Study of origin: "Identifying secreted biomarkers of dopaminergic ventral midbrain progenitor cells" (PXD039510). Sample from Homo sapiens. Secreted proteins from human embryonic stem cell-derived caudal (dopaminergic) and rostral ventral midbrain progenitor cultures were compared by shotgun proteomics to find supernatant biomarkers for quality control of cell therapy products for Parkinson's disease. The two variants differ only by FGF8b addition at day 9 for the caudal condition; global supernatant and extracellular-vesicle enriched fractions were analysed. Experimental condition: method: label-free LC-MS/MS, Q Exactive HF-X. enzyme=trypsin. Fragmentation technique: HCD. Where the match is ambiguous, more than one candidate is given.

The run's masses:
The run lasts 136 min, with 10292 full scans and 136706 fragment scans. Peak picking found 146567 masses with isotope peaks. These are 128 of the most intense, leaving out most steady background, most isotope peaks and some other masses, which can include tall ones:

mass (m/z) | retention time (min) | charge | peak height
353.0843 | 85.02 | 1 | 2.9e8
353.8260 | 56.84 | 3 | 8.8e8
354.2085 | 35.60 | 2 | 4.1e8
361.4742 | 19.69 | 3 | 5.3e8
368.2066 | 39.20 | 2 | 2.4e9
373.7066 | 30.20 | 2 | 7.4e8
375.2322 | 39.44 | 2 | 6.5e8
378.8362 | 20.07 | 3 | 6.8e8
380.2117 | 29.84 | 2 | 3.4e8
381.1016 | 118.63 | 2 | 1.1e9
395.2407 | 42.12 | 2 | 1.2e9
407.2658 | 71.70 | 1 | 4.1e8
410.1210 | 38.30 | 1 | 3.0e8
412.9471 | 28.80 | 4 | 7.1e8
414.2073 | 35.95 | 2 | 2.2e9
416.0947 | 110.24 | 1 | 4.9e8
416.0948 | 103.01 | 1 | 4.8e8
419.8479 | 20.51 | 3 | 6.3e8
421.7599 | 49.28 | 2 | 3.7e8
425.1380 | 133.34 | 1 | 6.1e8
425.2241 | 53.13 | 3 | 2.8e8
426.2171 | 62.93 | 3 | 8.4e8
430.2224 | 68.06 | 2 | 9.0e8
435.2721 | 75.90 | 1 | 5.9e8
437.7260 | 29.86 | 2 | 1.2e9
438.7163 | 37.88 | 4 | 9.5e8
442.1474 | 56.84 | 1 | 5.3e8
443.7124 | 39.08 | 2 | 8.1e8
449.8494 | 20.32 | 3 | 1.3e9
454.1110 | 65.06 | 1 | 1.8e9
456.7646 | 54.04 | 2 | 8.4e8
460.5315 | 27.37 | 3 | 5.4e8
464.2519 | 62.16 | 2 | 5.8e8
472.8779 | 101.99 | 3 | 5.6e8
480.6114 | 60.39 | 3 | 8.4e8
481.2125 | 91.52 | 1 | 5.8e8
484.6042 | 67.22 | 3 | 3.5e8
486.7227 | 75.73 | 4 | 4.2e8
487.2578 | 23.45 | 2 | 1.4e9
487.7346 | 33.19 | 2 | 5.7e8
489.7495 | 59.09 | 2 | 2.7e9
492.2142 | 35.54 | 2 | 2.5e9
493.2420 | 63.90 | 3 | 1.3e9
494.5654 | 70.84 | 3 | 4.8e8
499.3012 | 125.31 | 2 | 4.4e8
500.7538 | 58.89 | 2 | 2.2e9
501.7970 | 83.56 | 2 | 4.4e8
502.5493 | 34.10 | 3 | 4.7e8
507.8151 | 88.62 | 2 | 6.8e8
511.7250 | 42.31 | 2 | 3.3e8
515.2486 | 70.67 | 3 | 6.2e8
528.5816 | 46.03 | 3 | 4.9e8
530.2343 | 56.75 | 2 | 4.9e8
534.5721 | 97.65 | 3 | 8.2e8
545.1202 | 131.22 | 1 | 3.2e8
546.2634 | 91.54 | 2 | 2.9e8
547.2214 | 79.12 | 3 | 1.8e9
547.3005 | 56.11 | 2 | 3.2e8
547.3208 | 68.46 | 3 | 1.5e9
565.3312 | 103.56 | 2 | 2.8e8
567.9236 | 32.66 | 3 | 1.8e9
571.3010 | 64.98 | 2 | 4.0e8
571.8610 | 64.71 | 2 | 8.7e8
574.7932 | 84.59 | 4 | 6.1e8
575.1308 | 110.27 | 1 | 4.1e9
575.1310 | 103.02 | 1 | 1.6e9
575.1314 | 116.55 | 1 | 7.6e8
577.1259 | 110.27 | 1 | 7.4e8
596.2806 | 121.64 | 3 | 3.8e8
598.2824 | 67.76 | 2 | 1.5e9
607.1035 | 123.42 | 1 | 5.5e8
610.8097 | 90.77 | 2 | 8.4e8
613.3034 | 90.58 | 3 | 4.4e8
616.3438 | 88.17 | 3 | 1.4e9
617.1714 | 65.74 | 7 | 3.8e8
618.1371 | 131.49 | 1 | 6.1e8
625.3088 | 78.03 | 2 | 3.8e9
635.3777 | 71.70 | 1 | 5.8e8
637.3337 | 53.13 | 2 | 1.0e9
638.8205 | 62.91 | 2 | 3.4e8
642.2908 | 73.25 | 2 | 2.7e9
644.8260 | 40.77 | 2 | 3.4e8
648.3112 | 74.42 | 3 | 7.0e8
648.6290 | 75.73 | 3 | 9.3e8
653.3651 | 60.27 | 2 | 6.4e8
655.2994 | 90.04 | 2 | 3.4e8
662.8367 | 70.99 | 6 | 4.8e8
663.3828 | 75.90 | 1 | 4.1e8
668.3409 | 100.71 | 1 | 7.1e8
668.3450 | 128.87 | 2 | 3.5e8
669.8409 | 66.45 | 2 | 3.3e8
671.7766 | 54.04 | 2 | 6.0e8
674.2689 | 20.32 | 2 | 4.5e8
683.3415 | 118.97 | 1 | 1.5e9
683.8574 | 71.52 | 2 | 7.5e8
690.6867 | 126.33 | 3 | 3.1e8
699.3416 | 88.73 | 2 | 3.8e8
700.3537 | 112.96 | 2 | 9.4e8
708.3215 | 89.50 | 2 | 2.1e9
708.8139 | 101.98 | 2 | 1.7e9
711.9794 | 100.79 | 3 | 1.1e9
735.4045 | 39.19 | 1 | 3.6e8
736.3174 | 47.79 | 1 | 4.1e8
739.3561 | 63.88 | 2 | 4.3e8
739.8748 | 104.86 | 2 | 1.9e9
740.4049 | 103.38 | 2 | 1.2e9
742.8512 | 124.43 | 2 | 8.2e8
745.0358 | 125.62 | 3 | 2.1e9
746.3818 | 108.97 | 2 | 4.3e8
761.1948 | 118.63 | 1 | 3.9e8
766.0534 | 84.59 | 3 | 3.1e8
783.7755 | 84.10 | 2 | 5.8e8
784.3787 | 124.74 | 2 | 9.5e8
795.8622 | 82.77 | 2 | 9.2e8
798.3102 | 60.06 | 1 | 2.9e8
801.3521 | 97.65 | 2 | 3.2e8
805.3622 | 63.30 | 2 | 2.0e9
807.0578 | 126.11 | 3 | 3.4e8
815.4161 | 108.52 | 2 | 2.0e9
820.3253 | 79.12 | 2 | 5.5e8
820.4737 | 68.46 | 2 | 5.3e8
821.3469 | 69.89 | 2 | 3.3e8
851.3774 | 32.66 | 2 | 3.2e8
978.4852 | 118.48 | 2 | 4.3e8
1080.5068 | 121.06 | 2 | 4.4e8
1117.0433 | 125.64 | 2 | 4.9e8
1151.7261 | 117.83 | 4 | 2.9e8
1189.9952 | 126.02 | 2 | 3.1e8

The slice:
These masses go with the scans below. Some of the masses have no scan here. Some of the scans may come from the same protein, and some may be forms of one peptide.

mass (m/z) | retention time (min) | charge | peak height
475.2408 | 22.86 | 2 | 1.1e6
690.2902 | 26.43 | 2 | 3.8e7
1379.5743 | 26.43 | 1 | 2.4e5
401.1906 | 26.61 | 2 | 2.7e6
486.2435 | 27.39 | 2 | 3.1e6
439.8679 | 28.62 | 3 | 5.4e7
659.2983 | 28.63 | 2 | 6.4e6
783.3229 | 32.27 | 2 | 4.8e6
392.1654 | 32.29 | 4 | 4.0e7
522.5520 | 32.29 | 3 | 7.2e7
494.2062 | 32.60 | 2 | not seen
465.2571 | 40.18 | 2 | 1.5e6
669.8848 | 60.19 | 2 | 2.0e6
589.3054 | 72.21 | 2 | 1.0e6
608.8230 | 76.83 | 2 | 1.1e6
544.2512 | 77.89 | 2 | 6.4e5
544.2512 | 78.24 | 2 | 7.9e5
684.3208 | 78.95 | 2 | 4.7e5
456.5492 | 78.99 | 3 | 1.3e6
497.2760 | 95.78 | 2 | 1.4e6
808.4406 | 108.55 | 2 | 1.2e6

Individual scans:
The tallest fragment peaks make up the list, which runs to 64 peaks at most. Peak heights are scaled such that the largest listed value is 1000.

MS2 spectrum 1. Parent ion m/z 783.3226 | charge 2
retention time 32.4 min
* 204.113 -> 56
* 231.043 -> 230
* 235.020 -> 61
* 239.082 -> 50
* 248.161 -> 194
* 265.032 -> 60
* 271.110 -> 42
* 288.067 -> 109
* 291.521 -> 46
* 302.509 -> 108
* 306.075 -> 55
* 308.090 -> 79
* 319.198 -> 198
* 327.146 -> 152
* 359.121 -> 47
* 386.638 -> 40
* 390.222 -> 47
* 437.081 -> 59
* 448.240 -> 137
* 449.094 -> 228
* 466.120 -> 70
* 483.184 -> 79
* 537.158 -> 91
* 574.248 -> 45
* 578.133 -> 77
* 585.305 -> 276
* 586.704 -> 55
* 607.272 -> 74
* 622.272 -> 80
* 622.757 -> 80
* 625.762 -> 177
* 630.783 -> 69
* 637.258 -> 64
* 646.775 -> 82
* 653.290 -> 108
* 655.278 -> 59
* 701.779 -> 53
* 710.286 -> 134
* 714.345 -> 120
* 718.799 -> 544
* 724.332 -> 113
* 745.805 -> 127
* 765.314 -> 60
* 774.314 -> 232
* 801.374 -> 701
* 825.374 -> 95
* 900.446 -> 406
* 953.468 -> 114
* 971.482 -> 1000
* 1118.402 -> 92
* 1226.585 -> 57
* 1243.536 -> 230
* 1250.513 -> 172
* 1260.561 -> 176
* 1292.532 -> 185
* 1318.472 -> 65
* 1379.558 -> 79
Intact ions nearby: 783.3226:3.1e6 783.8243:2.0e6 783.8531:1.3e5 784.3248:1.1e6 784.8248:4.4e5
Best hit: WC[Glutathione]AVSEHEATK
Match confidence: probable
From: Serotransferrin (TF, P02787)
Annotated peaks: y9 = 971.48, y7 = 801.37, y8 = 900.45, y5 = 585.31, precursor-H2O++ = 774.31, y3 = 319.20, y2 = 248.16, y4 = 448.24, y6 = 714.35, y9-H2O = 953.47, b7 = 1118.40, int(SEHE) = 483.18, y10 = 1379.56, b9 = 1318.47

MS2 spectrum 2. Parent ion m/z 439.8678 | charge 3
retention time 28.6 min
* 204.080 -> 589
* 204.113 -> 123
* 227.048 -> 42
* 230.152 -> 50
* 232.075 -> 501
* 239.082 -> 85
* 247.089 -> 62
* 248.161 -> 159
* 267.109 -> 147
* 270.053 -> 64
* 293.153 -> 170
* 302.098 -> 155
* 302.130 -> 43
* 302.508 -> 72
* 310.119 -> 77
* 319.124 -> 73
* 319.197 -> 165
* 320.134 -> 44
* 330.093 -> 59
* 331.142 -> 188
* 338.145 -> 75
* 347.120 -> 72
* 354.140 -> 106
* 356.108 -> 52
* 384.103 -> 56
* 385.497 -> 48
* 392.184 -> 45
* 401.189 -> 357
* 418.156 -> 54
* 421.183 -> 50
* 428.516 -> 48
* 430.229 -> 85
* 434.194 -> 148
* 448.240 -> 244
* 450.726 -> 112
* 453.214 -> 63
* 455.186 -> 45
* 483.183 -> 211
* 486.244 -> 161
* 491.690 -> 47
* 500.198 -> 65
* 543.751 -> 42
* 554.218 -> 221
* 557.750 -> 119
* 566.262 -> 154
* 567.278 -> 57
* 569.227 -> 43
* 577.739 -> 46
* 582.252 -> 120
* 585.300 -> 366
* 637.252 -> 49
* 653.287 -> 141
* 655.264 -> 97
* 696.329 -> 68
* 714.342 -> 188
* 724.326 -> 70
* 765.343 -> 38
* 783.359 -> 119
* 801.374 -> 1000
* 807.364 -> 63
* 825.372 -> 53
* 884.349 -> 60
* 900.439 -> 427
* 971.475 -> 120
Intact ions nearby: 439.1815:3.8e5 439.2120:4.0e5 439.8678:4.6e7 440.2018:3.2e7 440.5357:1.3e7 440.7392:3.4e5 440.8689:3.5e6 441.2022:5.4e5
Against scan 1, this peptide measures about 248.05 Da lighter. Shared peaks include that scan's y2, y3, y4, y5, y6, y7, y8 and y9.
Best hit: WC[Carbamidomethyl]AVSEHEATK
Match confidence: confident
From: Serotransferrin (TF, P02787)
Annotated peaks: y7 = 801.37, int(C[Carbamidomethyl]A-CO) = 204.08, int(C[Carbamidomethyl]A) = 232.08, y8 = 900.44, y5 = 585.30, y7++ = 401.19, y4 = 448.24, int(SEHE) = 483.18, int(C[Carbamidomethyl]AV) = 331.14, y6 = 714.34, y5++ = 293.15, y3 = 319.20, y9++ = 486.24, y2 = 248.16, y10++ = 566.26, precursor-NH3+++ = 434.19, int(EH) = 267.11, y9 = 971.48, y7-H2O = 783.36, y10-NH3++ = 557.75, y8++ = 450.73, int(SEH) = 354.14, y4-H2O = 430.23, int(HEA) = 338.15, a2 = 319.12, b2 = 347.12, y6-H2O = 696.33, b8++ = 500.20, b3 = 418.16, y2-H2O = 230.15, y7-H2O++ = 392.18, int(HEA-H2O) = 320.13

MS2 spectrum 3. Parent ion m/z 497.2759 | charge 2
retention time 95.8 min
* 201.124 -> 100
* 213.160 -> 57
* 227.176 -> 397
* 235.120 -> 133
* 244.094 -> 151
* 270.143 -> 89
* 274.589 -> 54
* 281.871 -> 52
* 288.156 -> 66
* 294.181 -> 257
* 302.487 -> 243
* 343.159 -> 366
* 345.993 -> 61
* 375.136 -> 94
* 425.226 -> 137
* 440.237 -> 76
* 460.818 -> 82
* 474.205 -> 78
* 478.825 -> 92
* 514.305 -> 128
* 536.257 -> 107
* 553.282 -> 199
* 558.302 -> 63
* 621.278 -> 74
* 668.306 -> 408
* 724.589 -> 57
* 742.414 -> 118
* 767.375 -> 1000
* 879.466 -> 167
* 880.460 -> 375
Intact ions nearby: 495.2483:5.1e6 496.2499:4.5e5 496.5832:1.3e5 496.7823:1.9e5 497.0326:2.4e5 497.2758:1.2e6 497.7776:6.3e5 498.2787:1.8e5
Best hit: LLVDQMFK
Match confidence: confident
From: Follistatin-related protein 5 (FSTL5, Q8N475)
Annotated peaks: y6 = 767.38, y5 = 668.31, b2 = 227.18, y7 = 880.46, int(VDQ) = 343.16, y2 = 294.18, y4 = 553.28, int(DQ) = 244.09, y3 = 425.23, y4-NH3 = 536.26, int(DQM) = 375.14, int(VDQM) = 474.21, int(LV) = 213.16

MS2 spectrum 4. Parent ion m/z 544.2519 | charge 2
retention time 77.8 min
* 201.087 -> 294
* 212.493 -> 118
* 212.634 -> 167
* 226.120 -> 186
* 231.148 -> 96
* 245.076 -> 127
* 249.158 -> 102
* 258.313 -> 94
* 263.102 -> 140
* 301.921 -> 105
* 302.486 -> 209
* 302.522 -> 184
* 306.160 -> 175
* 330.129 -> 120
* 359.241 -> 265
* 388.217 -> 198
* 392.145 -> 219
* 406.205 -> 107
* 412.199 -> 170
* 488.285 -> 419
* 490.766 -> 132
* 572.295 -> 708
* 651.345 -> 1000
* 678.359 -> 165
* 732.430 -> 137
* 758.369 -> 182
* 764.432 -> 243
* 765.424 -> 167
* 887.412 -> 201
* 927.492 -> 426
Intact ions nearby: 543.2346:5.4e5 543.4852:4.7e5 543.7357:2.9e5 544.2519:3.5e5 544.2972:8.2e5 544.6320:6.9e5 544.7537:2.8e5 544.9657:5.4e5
Best hit: AEEWPWNR
Match confidence: probable
From: Follistatin-related protein 5 (FSTL5, Q8N475)
Annotated peaks: y4 = 572.30, b2 = 201.09, y6 = 887.41, y5 = 758.37, b3 = 330.13

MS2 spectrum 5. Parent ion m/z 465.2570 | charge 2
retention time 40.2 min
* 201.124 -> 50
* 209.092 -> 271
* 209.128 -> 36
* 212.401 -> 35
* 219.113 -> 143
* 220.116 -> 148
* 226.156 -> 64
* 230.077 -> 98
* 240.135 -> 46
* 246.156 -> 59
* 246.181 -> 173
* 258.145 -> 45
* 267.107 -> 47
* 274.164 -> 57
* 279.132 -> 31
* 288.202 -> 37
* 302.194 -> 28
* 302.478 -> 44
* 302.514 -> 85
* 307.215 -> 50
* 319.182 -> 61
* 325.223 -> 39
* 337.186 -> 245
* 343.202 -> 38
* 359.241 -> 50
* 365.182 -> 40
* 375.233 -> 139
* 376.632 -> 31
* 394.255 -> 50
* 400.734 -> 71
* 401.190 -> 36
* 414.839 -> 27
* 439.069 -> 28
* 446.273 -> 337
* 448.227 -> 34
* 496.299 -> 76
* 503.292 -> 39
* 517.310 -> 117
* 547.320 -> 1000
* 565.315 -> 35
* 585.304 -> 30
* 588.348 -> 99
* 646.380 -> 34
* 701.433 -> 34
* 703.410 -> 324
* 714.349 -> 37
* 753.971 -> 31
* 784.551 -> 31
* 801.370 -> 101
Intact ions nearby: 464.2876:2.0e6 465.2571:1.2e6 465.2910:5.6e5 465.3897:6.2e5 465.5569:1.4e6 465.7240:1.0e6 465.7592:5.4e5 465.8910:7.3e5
Best hit: EPGVTASLR
Match confidence: confident
From: Follistatin-related protein 5 (FSTL5, Q8N475)
Annotated peaks: y5 = 547.32, y4 = 446.27, y7 = 703.41, b2-H2O = 209.09, y3 = 375.23, y8++ = 400.73, y5++ = 274.16, int(VT) = 201.12, int(GVT-H2O) = 240.14, int(GVT) = 258.15, b4-H2O = 365.18, y7-H2O++ = 343.20, y2 = 288.20, y6 = 646.38

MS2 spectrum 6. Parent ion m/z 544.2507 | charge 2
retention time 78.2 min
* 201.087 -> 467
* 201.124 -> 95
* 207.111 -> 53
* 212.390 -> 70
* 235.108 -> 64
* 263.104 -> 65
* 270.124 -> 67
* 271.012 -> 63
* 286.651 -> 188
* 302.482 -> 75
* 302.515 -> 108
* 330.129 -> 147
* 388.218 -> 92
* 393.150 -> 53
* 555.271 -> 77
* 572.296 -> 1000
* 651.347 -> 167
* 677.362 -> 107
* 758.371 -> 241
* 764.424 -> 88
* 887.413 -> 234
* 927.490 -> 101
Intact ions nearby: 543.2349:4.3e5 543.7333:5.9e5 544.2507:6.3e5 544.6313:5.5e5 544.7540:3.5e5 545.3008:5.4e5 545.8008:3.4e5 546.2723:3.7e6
Same precursor as scan 4 and at about the same time. Recurring here: scan 4's b2, b3, y4, y5 and y6.
Best hit: AEEWPWNR
Match confidence: probable
From: Follistatin-related protein 5 (FSTL5, Q8N475)
Annotated peaks: y4 = 572.30, b2 = 201.09, y5 = 758.37, y6 = 887.41, y4++ = 286.65, b3 = 330.13, y4-NH3 = 555.27

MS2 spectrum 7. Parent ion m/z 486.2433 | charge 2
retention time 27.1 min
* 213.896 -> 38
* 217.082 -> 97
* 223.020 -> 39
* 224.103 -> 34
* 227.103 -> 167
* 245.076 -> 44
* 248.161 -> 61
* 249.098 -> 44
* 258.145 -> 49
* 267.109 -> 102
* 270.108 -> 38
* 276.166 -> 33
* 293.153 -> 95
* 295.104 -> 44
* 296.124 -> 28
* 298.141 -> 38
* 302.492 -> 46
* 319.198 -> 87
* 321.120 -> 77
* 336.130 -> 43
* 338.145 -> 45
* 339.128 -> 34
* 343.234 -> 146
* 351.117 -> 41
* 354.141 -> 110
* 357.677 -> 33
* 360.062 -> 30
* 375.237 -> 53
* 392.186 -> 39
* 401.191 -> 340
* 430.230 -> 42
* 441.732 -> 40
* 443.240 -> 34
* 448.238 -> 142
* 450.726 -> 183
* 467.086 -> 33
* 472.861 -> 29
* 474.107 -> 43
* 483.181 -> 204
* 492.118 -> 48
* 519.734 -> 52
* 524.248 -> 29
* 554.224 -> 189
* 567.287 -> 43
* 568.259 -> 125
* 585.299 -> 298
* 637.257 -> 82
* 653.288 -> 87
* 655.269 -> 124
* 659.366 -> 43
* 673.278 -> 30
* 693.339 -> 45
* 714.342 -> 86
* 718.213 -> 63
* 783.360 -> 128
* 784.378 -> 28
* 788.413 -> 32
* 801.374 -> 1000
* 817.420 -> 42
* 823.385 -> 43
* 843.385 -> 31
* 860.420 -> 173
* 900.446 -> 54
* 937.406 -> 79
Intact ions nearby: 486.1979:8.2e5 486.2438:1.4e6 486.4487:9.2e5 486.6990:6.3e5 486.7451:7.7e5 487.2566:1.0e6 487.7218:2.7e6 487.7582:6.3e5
Against scan 2, this peptide measures about 346.11 Da lighter. Shared peaks include that scan's y4, y5, y5++, y6, y7, y7++, y8 and y8++.
Best hit: AVSEHEATK
Match confidence: confident
From: Serotransferrin (TF, P02787)
Annotated peaks: y7 = 801.37, y7++ = 401.19, y5 = 585.30, int(SEHE) = 483.18, y8++ = 450.73, y4 = 448.24, y7-H2O = 783.36, int(SEH) = 354.14, int(EH) = 267.11, int(SE) = 217.08, y5++ = 293.15, y3 = 319.20, b6 = 653.29, y6 = 714.34, y2 = 248.16, y8 = 900.45, b3 = 258.15, int(HEA) = 338.15, int(EH-H2O) = 249.10, int(SEH-H2O) = 336.13, y5-H2O = 567.29, y4-H2O = 430.23, y7-H2O++ = 392.19, y6++ = 357.68, b5 = 524.25

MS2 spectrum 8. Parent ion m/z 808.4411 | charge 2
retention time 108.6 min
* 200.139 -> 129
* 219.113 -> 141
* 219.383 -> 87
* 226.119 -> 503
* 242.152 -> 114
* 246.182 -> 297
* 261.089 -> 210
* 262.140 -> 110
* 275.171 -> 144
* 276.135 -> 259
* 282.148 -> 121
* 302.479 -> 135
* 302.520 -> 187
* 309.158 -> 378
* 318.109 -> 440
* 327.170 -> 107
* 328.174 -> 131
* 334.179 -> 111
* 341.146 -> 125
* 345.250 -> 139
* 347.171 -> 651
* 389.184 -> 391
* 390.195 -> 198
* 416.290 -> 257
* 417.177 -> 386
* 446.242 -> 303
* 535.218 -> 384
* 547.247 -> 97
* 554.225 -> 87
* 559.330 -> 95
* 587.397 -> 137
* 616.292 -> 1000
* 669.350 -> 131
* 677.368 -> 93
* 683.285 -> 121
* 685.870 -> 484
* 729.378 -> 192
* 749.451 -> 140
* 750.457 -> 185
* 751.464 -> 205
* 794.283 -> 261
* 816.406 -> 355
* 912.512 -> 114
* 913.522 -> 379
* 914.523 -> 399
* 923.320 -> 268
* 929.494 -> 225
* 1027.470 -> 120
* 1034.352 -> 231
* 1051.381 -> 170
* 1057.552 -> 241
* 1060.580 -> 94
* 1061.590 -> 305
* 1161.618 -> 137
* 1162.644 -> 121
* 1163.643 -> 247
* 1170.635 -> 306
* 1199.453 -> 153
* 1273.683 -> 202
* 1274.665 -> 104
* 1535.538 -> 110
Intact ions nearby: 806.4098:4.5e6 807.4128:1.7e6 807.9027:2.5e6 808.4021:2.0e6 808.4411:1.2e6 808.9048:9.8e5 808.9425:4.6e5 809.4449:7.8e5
Best hit: AFQVIQLSLPEDQK
Match confidence: confident
From: Follistatin-related protein 5 (FSTL5, Q8N475)
Annotated peaks: y5 = 616.29, b3 = 347.17, y7 = 816.41, y10 = 1170.64, b4 = 446.24, y9 = 1057.55, y8 = 929.49, y3 = 390.20, y6 = 729.38, y2 = 275.17, b2 = 219.11, b5 = 559.33

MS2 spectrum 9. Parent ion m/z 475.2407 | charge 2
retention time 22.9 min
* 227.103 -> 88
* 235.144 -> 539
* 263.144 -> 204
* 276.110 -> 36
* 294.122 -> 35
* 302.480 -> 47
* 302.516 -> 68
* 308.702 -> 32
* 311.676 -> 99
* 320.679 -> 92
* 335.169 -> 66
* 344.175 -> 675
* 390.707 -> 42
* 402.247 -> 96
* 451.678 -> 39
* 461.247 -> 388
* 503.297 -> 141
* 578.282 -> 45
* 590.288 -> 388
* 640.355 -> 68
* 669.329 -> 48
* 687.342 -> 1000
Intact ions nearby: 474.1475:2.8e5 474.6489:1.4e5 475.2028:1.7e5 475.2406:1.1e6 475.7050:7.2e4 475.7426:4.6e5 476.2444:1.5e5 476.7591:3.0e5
Best hit: VYPESQAR
Match confidence: probable
From: Follistatin-related protein 5 (FSTL5, Q8N475)
Annotated peaks: y6 = 687.34, y6++ = 344.18, a2 = 235.14, y5 = 590.29, y4 = 461.25, int(PE) = 227.10, y6-H2O++ = 335.17, y6-H2O = 669.33

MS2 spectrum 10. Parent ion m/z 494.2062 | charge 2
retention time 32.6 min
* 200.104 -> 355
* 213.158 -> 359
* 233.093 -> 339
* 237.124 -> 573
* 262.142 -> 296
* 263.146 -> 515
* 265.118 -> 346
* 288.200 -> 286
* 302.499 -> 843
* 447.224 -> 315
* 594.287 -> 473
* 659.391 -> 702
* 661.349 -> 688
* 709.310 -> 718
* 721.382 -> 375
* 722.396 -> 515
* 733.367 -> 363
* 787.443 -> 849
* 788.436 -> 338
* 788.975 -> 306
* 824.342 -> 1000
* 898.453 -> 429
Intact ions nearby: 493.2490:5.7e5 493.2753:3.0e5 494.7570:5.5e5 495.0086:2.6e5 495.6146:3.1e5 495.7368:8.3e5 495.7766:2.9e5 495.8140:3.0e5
Best hit: YDDFNADK
Match confidence: confident
From: Follistatin-related protein 5 (FSTL5, Q8N475)
Annotated peaks: y7 = 824.34, y6 = 709.31, y5 = 594.29, y4 = 447.22, y2 = 262.14

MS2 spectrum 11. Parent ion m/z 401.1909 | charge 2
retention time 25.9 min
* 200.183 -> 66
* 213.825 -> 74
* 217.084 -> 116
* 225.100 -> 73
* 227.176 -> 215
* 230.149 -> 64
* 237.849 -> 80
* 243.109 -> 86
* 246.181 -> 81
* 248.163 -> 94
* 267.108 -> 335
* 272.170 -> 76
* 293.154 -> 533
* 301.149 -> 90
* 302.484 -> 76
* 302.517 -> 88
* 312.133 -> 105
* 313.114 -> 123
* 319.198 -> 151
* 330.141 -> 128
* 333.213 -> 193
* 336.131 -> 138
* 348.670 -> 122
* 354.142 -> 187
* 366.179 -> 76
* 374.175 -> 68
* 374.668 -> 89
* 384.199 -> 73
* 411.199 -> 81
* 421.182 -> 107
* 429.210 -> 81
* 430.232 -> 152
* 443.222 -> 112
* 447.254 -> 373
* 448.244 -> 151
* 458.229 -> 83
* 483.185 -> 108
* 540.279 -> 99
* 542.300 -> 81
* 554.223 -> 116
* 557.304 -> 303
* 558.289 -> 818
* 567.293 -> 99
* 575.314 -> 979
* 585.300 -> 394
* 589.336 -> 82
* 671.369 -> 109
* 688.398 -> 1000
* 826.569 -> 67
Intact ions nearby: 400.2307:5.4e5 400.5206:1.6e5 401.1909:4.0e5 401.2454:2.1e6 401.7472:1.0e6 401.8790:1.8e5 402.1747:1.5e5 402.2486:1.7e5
Compared with scan 7, this peptide measures about 170.10 Da lighter. Shared peaks include that scan's y2, y3, y4, y5 and y5++. Moved by the same mass: scan 7's b5 to 354.14 (b3 here), b6 to 483.19 (b4 here).
Best hit: SEHEATK
Match confidence: probable
From: Serotransferrin (TF, P02787)
Annotated peaks: y5++ = 293.15, y5 = 585.30, b3 = 354.14, y4-H2O = 430.23, y4 = 448.24, y3 = 319.20, b3-H2O = 336.13, y6-H2O++ = 348.67, b2 = 217.08, b5 = 554.22, b4 = 483.19, y5-H2O = 567.29, y2 = 248.16, y2-H2O = 230.15

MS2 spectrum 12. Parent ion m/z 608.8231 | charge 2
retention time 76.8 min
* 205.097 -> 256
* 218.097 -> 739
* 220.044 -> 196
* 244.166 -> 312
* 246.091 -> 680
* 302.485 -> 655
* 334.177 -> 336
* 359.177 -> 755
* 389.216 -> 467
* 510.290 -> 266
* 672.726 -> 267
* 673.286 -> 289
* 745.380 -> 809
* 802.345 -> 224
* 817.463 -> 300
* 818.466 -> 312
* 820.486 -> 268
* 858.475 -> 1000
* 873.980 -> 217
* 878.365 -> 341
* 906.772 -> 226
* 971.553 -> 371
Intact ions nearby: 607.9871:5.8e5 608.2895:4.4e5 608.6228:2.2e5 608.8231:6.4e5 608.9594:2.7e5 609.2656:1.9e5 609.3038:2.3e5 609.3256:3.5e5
Best hit: NMLLDLQNQK
Match confidence: probable
From: Follistatin-related protein 5 (FSTL5, Q8N475)
Annotated peaks: y7 = 858.48, y6 = 745.38, b3 = 359.18, a2 = 218.10, b2 = 246.09, y3 = 389.22, y8 = 971.55

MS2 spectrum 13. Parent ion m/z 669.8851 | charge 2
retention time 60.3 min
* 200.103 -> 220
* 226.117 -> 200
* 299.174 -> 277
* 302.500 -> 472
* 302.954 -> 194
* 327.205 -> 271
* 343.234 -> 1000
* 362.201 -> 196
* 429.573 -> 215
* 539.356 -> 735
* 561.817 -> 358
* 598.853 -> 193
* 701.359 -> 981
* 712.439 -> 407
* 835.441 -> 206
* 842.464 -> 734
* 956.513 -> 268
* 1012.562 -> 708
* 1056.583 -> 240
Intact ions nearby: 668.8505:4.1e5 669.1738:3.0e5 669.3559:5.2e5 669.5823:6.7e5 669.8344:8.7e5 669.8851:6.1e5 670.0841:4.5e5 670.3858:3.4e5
Best hit: VVQAVSTDPVPVK
Match confidence: probable
From: Follistatin-related protein 5 (FSTL5, Q8N475)
Annotated peaks: y3 = 343.23, y5 = 539.36, y8 = 842.46, y10 = 1012.56, y11-H2O++ = 561.82, int(VQA) = 299.17, b3 = 327.21, int(QA) = 200.10

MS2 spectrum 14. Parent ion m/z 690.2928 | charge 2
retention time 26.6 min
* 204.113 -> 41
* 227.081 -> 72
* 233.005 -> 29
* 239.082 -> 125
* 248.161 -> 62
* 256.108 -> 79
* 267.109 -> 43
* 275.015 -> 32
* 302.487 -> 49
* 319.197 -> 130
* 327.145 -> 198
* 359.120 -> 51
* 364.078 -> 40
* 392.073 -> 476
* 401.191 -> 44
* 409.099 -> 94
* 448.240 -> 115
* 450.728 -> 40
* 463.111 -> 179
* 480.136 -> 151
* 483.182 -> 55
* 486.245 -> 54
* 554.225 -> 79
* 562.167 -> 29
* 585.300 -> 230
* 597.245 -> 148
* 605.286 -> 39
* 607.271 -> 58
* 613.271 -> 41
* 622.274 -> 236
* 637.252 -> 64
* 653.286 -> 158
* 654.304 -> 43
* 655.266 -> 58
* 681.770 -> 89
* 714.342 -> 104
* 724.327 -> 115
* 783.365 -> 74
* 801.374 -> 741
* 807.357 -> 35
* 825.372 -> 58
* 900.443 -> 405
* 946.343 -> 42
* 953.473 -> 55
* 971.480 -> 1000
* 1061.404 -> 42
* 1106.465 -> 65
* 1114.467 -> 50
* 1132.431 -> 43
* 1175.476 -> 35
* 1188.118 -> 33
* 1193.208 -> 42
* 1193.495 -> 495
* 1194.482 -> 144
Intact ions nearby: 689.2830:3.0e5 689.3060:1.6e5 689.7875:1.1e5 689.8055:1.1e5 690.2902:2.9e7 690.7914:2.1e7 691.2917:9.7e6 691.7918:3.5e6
Relative to scan 2, this peptide measures about 61.99 Da heavier. Shared peaks include that scan's y5, y6, y7, y7++, y8, y8++, y9 and y9++. Shifted by that mass, divided by the ion's charge: scan 2's b2 to 409.10, b3 to 480.14, y10++ to 597.25.
Best hit: WC[Cysteinyl]AVSEHEATK
Match confidence: probable
From: Serotransferrin (TF, P02787)
Annotated peaks: y9 = 971.48, y7 = 801.37, y10 = 1193.50, y8 = 900.44, y5 = 585.30, b3 = 480.14, y10++ = 597.25, y3 = 319.20, y4 = 448.24, y6 = 714.34, b2 = 409.10, precursor-NH3++ = 681.77, y7-H2O = 783.37, y2 = 248.16, int(SEHE) = 483.18, y9-H2O = 953.47, y9++ = 486.25, y7++ = 401.19, int(EH) = 267.11, b9 = 1132.43, y8++ = 450.73, y10-H2O = 1175.48

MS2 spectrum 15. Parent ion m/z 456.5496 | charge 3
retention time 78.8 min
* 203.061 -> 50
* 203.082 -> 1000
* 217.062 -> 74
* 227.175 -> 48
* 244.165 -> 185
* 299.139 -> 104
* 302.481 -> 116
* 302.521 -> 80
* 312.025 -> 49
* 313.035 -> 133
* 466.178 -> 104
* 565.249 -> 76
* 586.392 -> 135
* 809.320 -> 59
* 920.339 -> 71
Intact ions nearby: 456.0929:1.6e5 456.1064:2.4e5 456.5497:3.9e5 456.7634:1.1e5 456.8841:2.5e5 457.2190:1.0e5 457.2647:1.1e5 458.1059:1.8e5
Best hit: LLGFQDEVC[Cysteinyl]PK
Match confidence: probable
From: Follistatin-related protein 5 (FSTL5, Q8N475)
Annotated peaks: y2 = 244.17, y3 = 466.18, y4 = 565.25, y6 = 809.32, b2 = 227.18

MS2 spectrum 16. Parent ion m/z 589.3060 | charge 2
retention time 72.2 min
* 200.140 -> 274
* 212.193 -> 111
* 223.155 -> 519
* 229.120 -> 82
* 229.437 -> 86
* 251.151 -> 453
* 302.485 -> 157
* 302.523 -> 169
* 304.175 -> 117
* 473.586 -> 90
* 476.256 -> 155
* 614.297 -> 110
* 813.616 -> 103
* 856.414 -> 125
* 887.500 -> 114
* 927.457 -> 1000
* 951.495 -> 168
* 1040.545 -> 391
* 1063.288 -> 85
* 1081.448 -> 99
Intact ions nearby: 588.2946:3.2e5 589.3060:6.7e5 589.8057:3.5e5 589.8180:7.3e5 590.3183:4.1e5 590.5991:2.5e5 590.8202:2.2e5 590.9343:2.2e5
Best hit: HLALEEFYR
Match confidence: confident
From: Follistatin-related protein 5 (FSTL5, Q8N475)
Annotated peaks: y7 = 927.46, a2 = 223.16, b2 = 251.15, y8 = 1040.55, y6 = 856.41, b3-H2O = 304.18, y4 = 614.30

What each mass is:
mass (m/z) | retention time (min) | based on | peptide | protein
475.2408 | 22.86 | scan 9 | VYPESQAR | FSTL5
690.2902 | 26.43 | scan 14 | WC[Cysteinyl]AVSEHEATK | TF
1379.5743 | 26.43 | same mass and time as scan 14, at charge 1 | WC[Cysteinyl]AVSEHEATK | TF
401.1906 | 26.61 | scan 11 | SEHEATK | TF
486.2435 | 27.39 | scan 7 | AVSEHEATK | TF
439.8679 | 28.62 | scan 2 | WC[Carbamidomethyl]AVSEHEATK | TF
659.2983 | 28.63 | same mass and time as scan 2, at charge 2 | WC[Carbamidomethyl]AVSEHEATK | TF
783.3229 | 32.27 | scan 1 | WC[Glutathione]AVSEHEATK | TF
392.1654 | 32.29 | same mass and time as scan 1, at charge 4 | WC[Glutathione]AVSEHEATK | TF
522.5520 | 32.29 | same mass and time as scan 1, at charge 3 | WC[Glutathione]AVSEHEATK | TF
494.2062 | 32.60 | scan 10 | YDDFNADK | FSTL5
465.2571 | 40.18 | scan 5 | EPGVTASLR | FSTL5
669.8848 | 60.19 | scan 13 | VVQAVSTDPVPVK | FSTL5
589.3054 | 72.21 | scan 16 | HLALEEFYR | FSTL5
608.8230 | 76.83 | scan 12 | NMLLDLQNQK | FSTL5
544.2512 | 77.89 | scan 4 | AEEWPWNR | FSTL5
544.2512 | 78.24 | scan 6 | AEEWPWNR | FSTL5
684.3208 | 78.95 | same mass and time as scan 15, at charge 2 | LLGFQDEVC[Cysteinyl]PK | FSTL5
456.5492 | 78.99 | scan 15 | LLGFQDEVC[Cysteinyl]PK | FSTL5
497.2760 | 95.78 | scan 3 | LLVDQMFK | FSTL5
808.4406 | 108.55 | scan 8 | AFQVIQLSLPEDQK | FSTL5

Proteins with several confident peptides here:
- Scans 1, 2, 7, 11 and 14: 3 peptides of Serotransferrin (TF, P02787). These scans cover residues 27-37 of its 698 residues.
- Scans 3, 4, 5, 6, 8, 9, 10, 12, 13, 15 and 16: 10 peptides of Follistatin-related protein 5 (FSTL5, Q8N475). These scans cover residues 150-159, 178-185, 224-254, 345-361, 482-492, 534-546 and 788-795 of its 847 residues.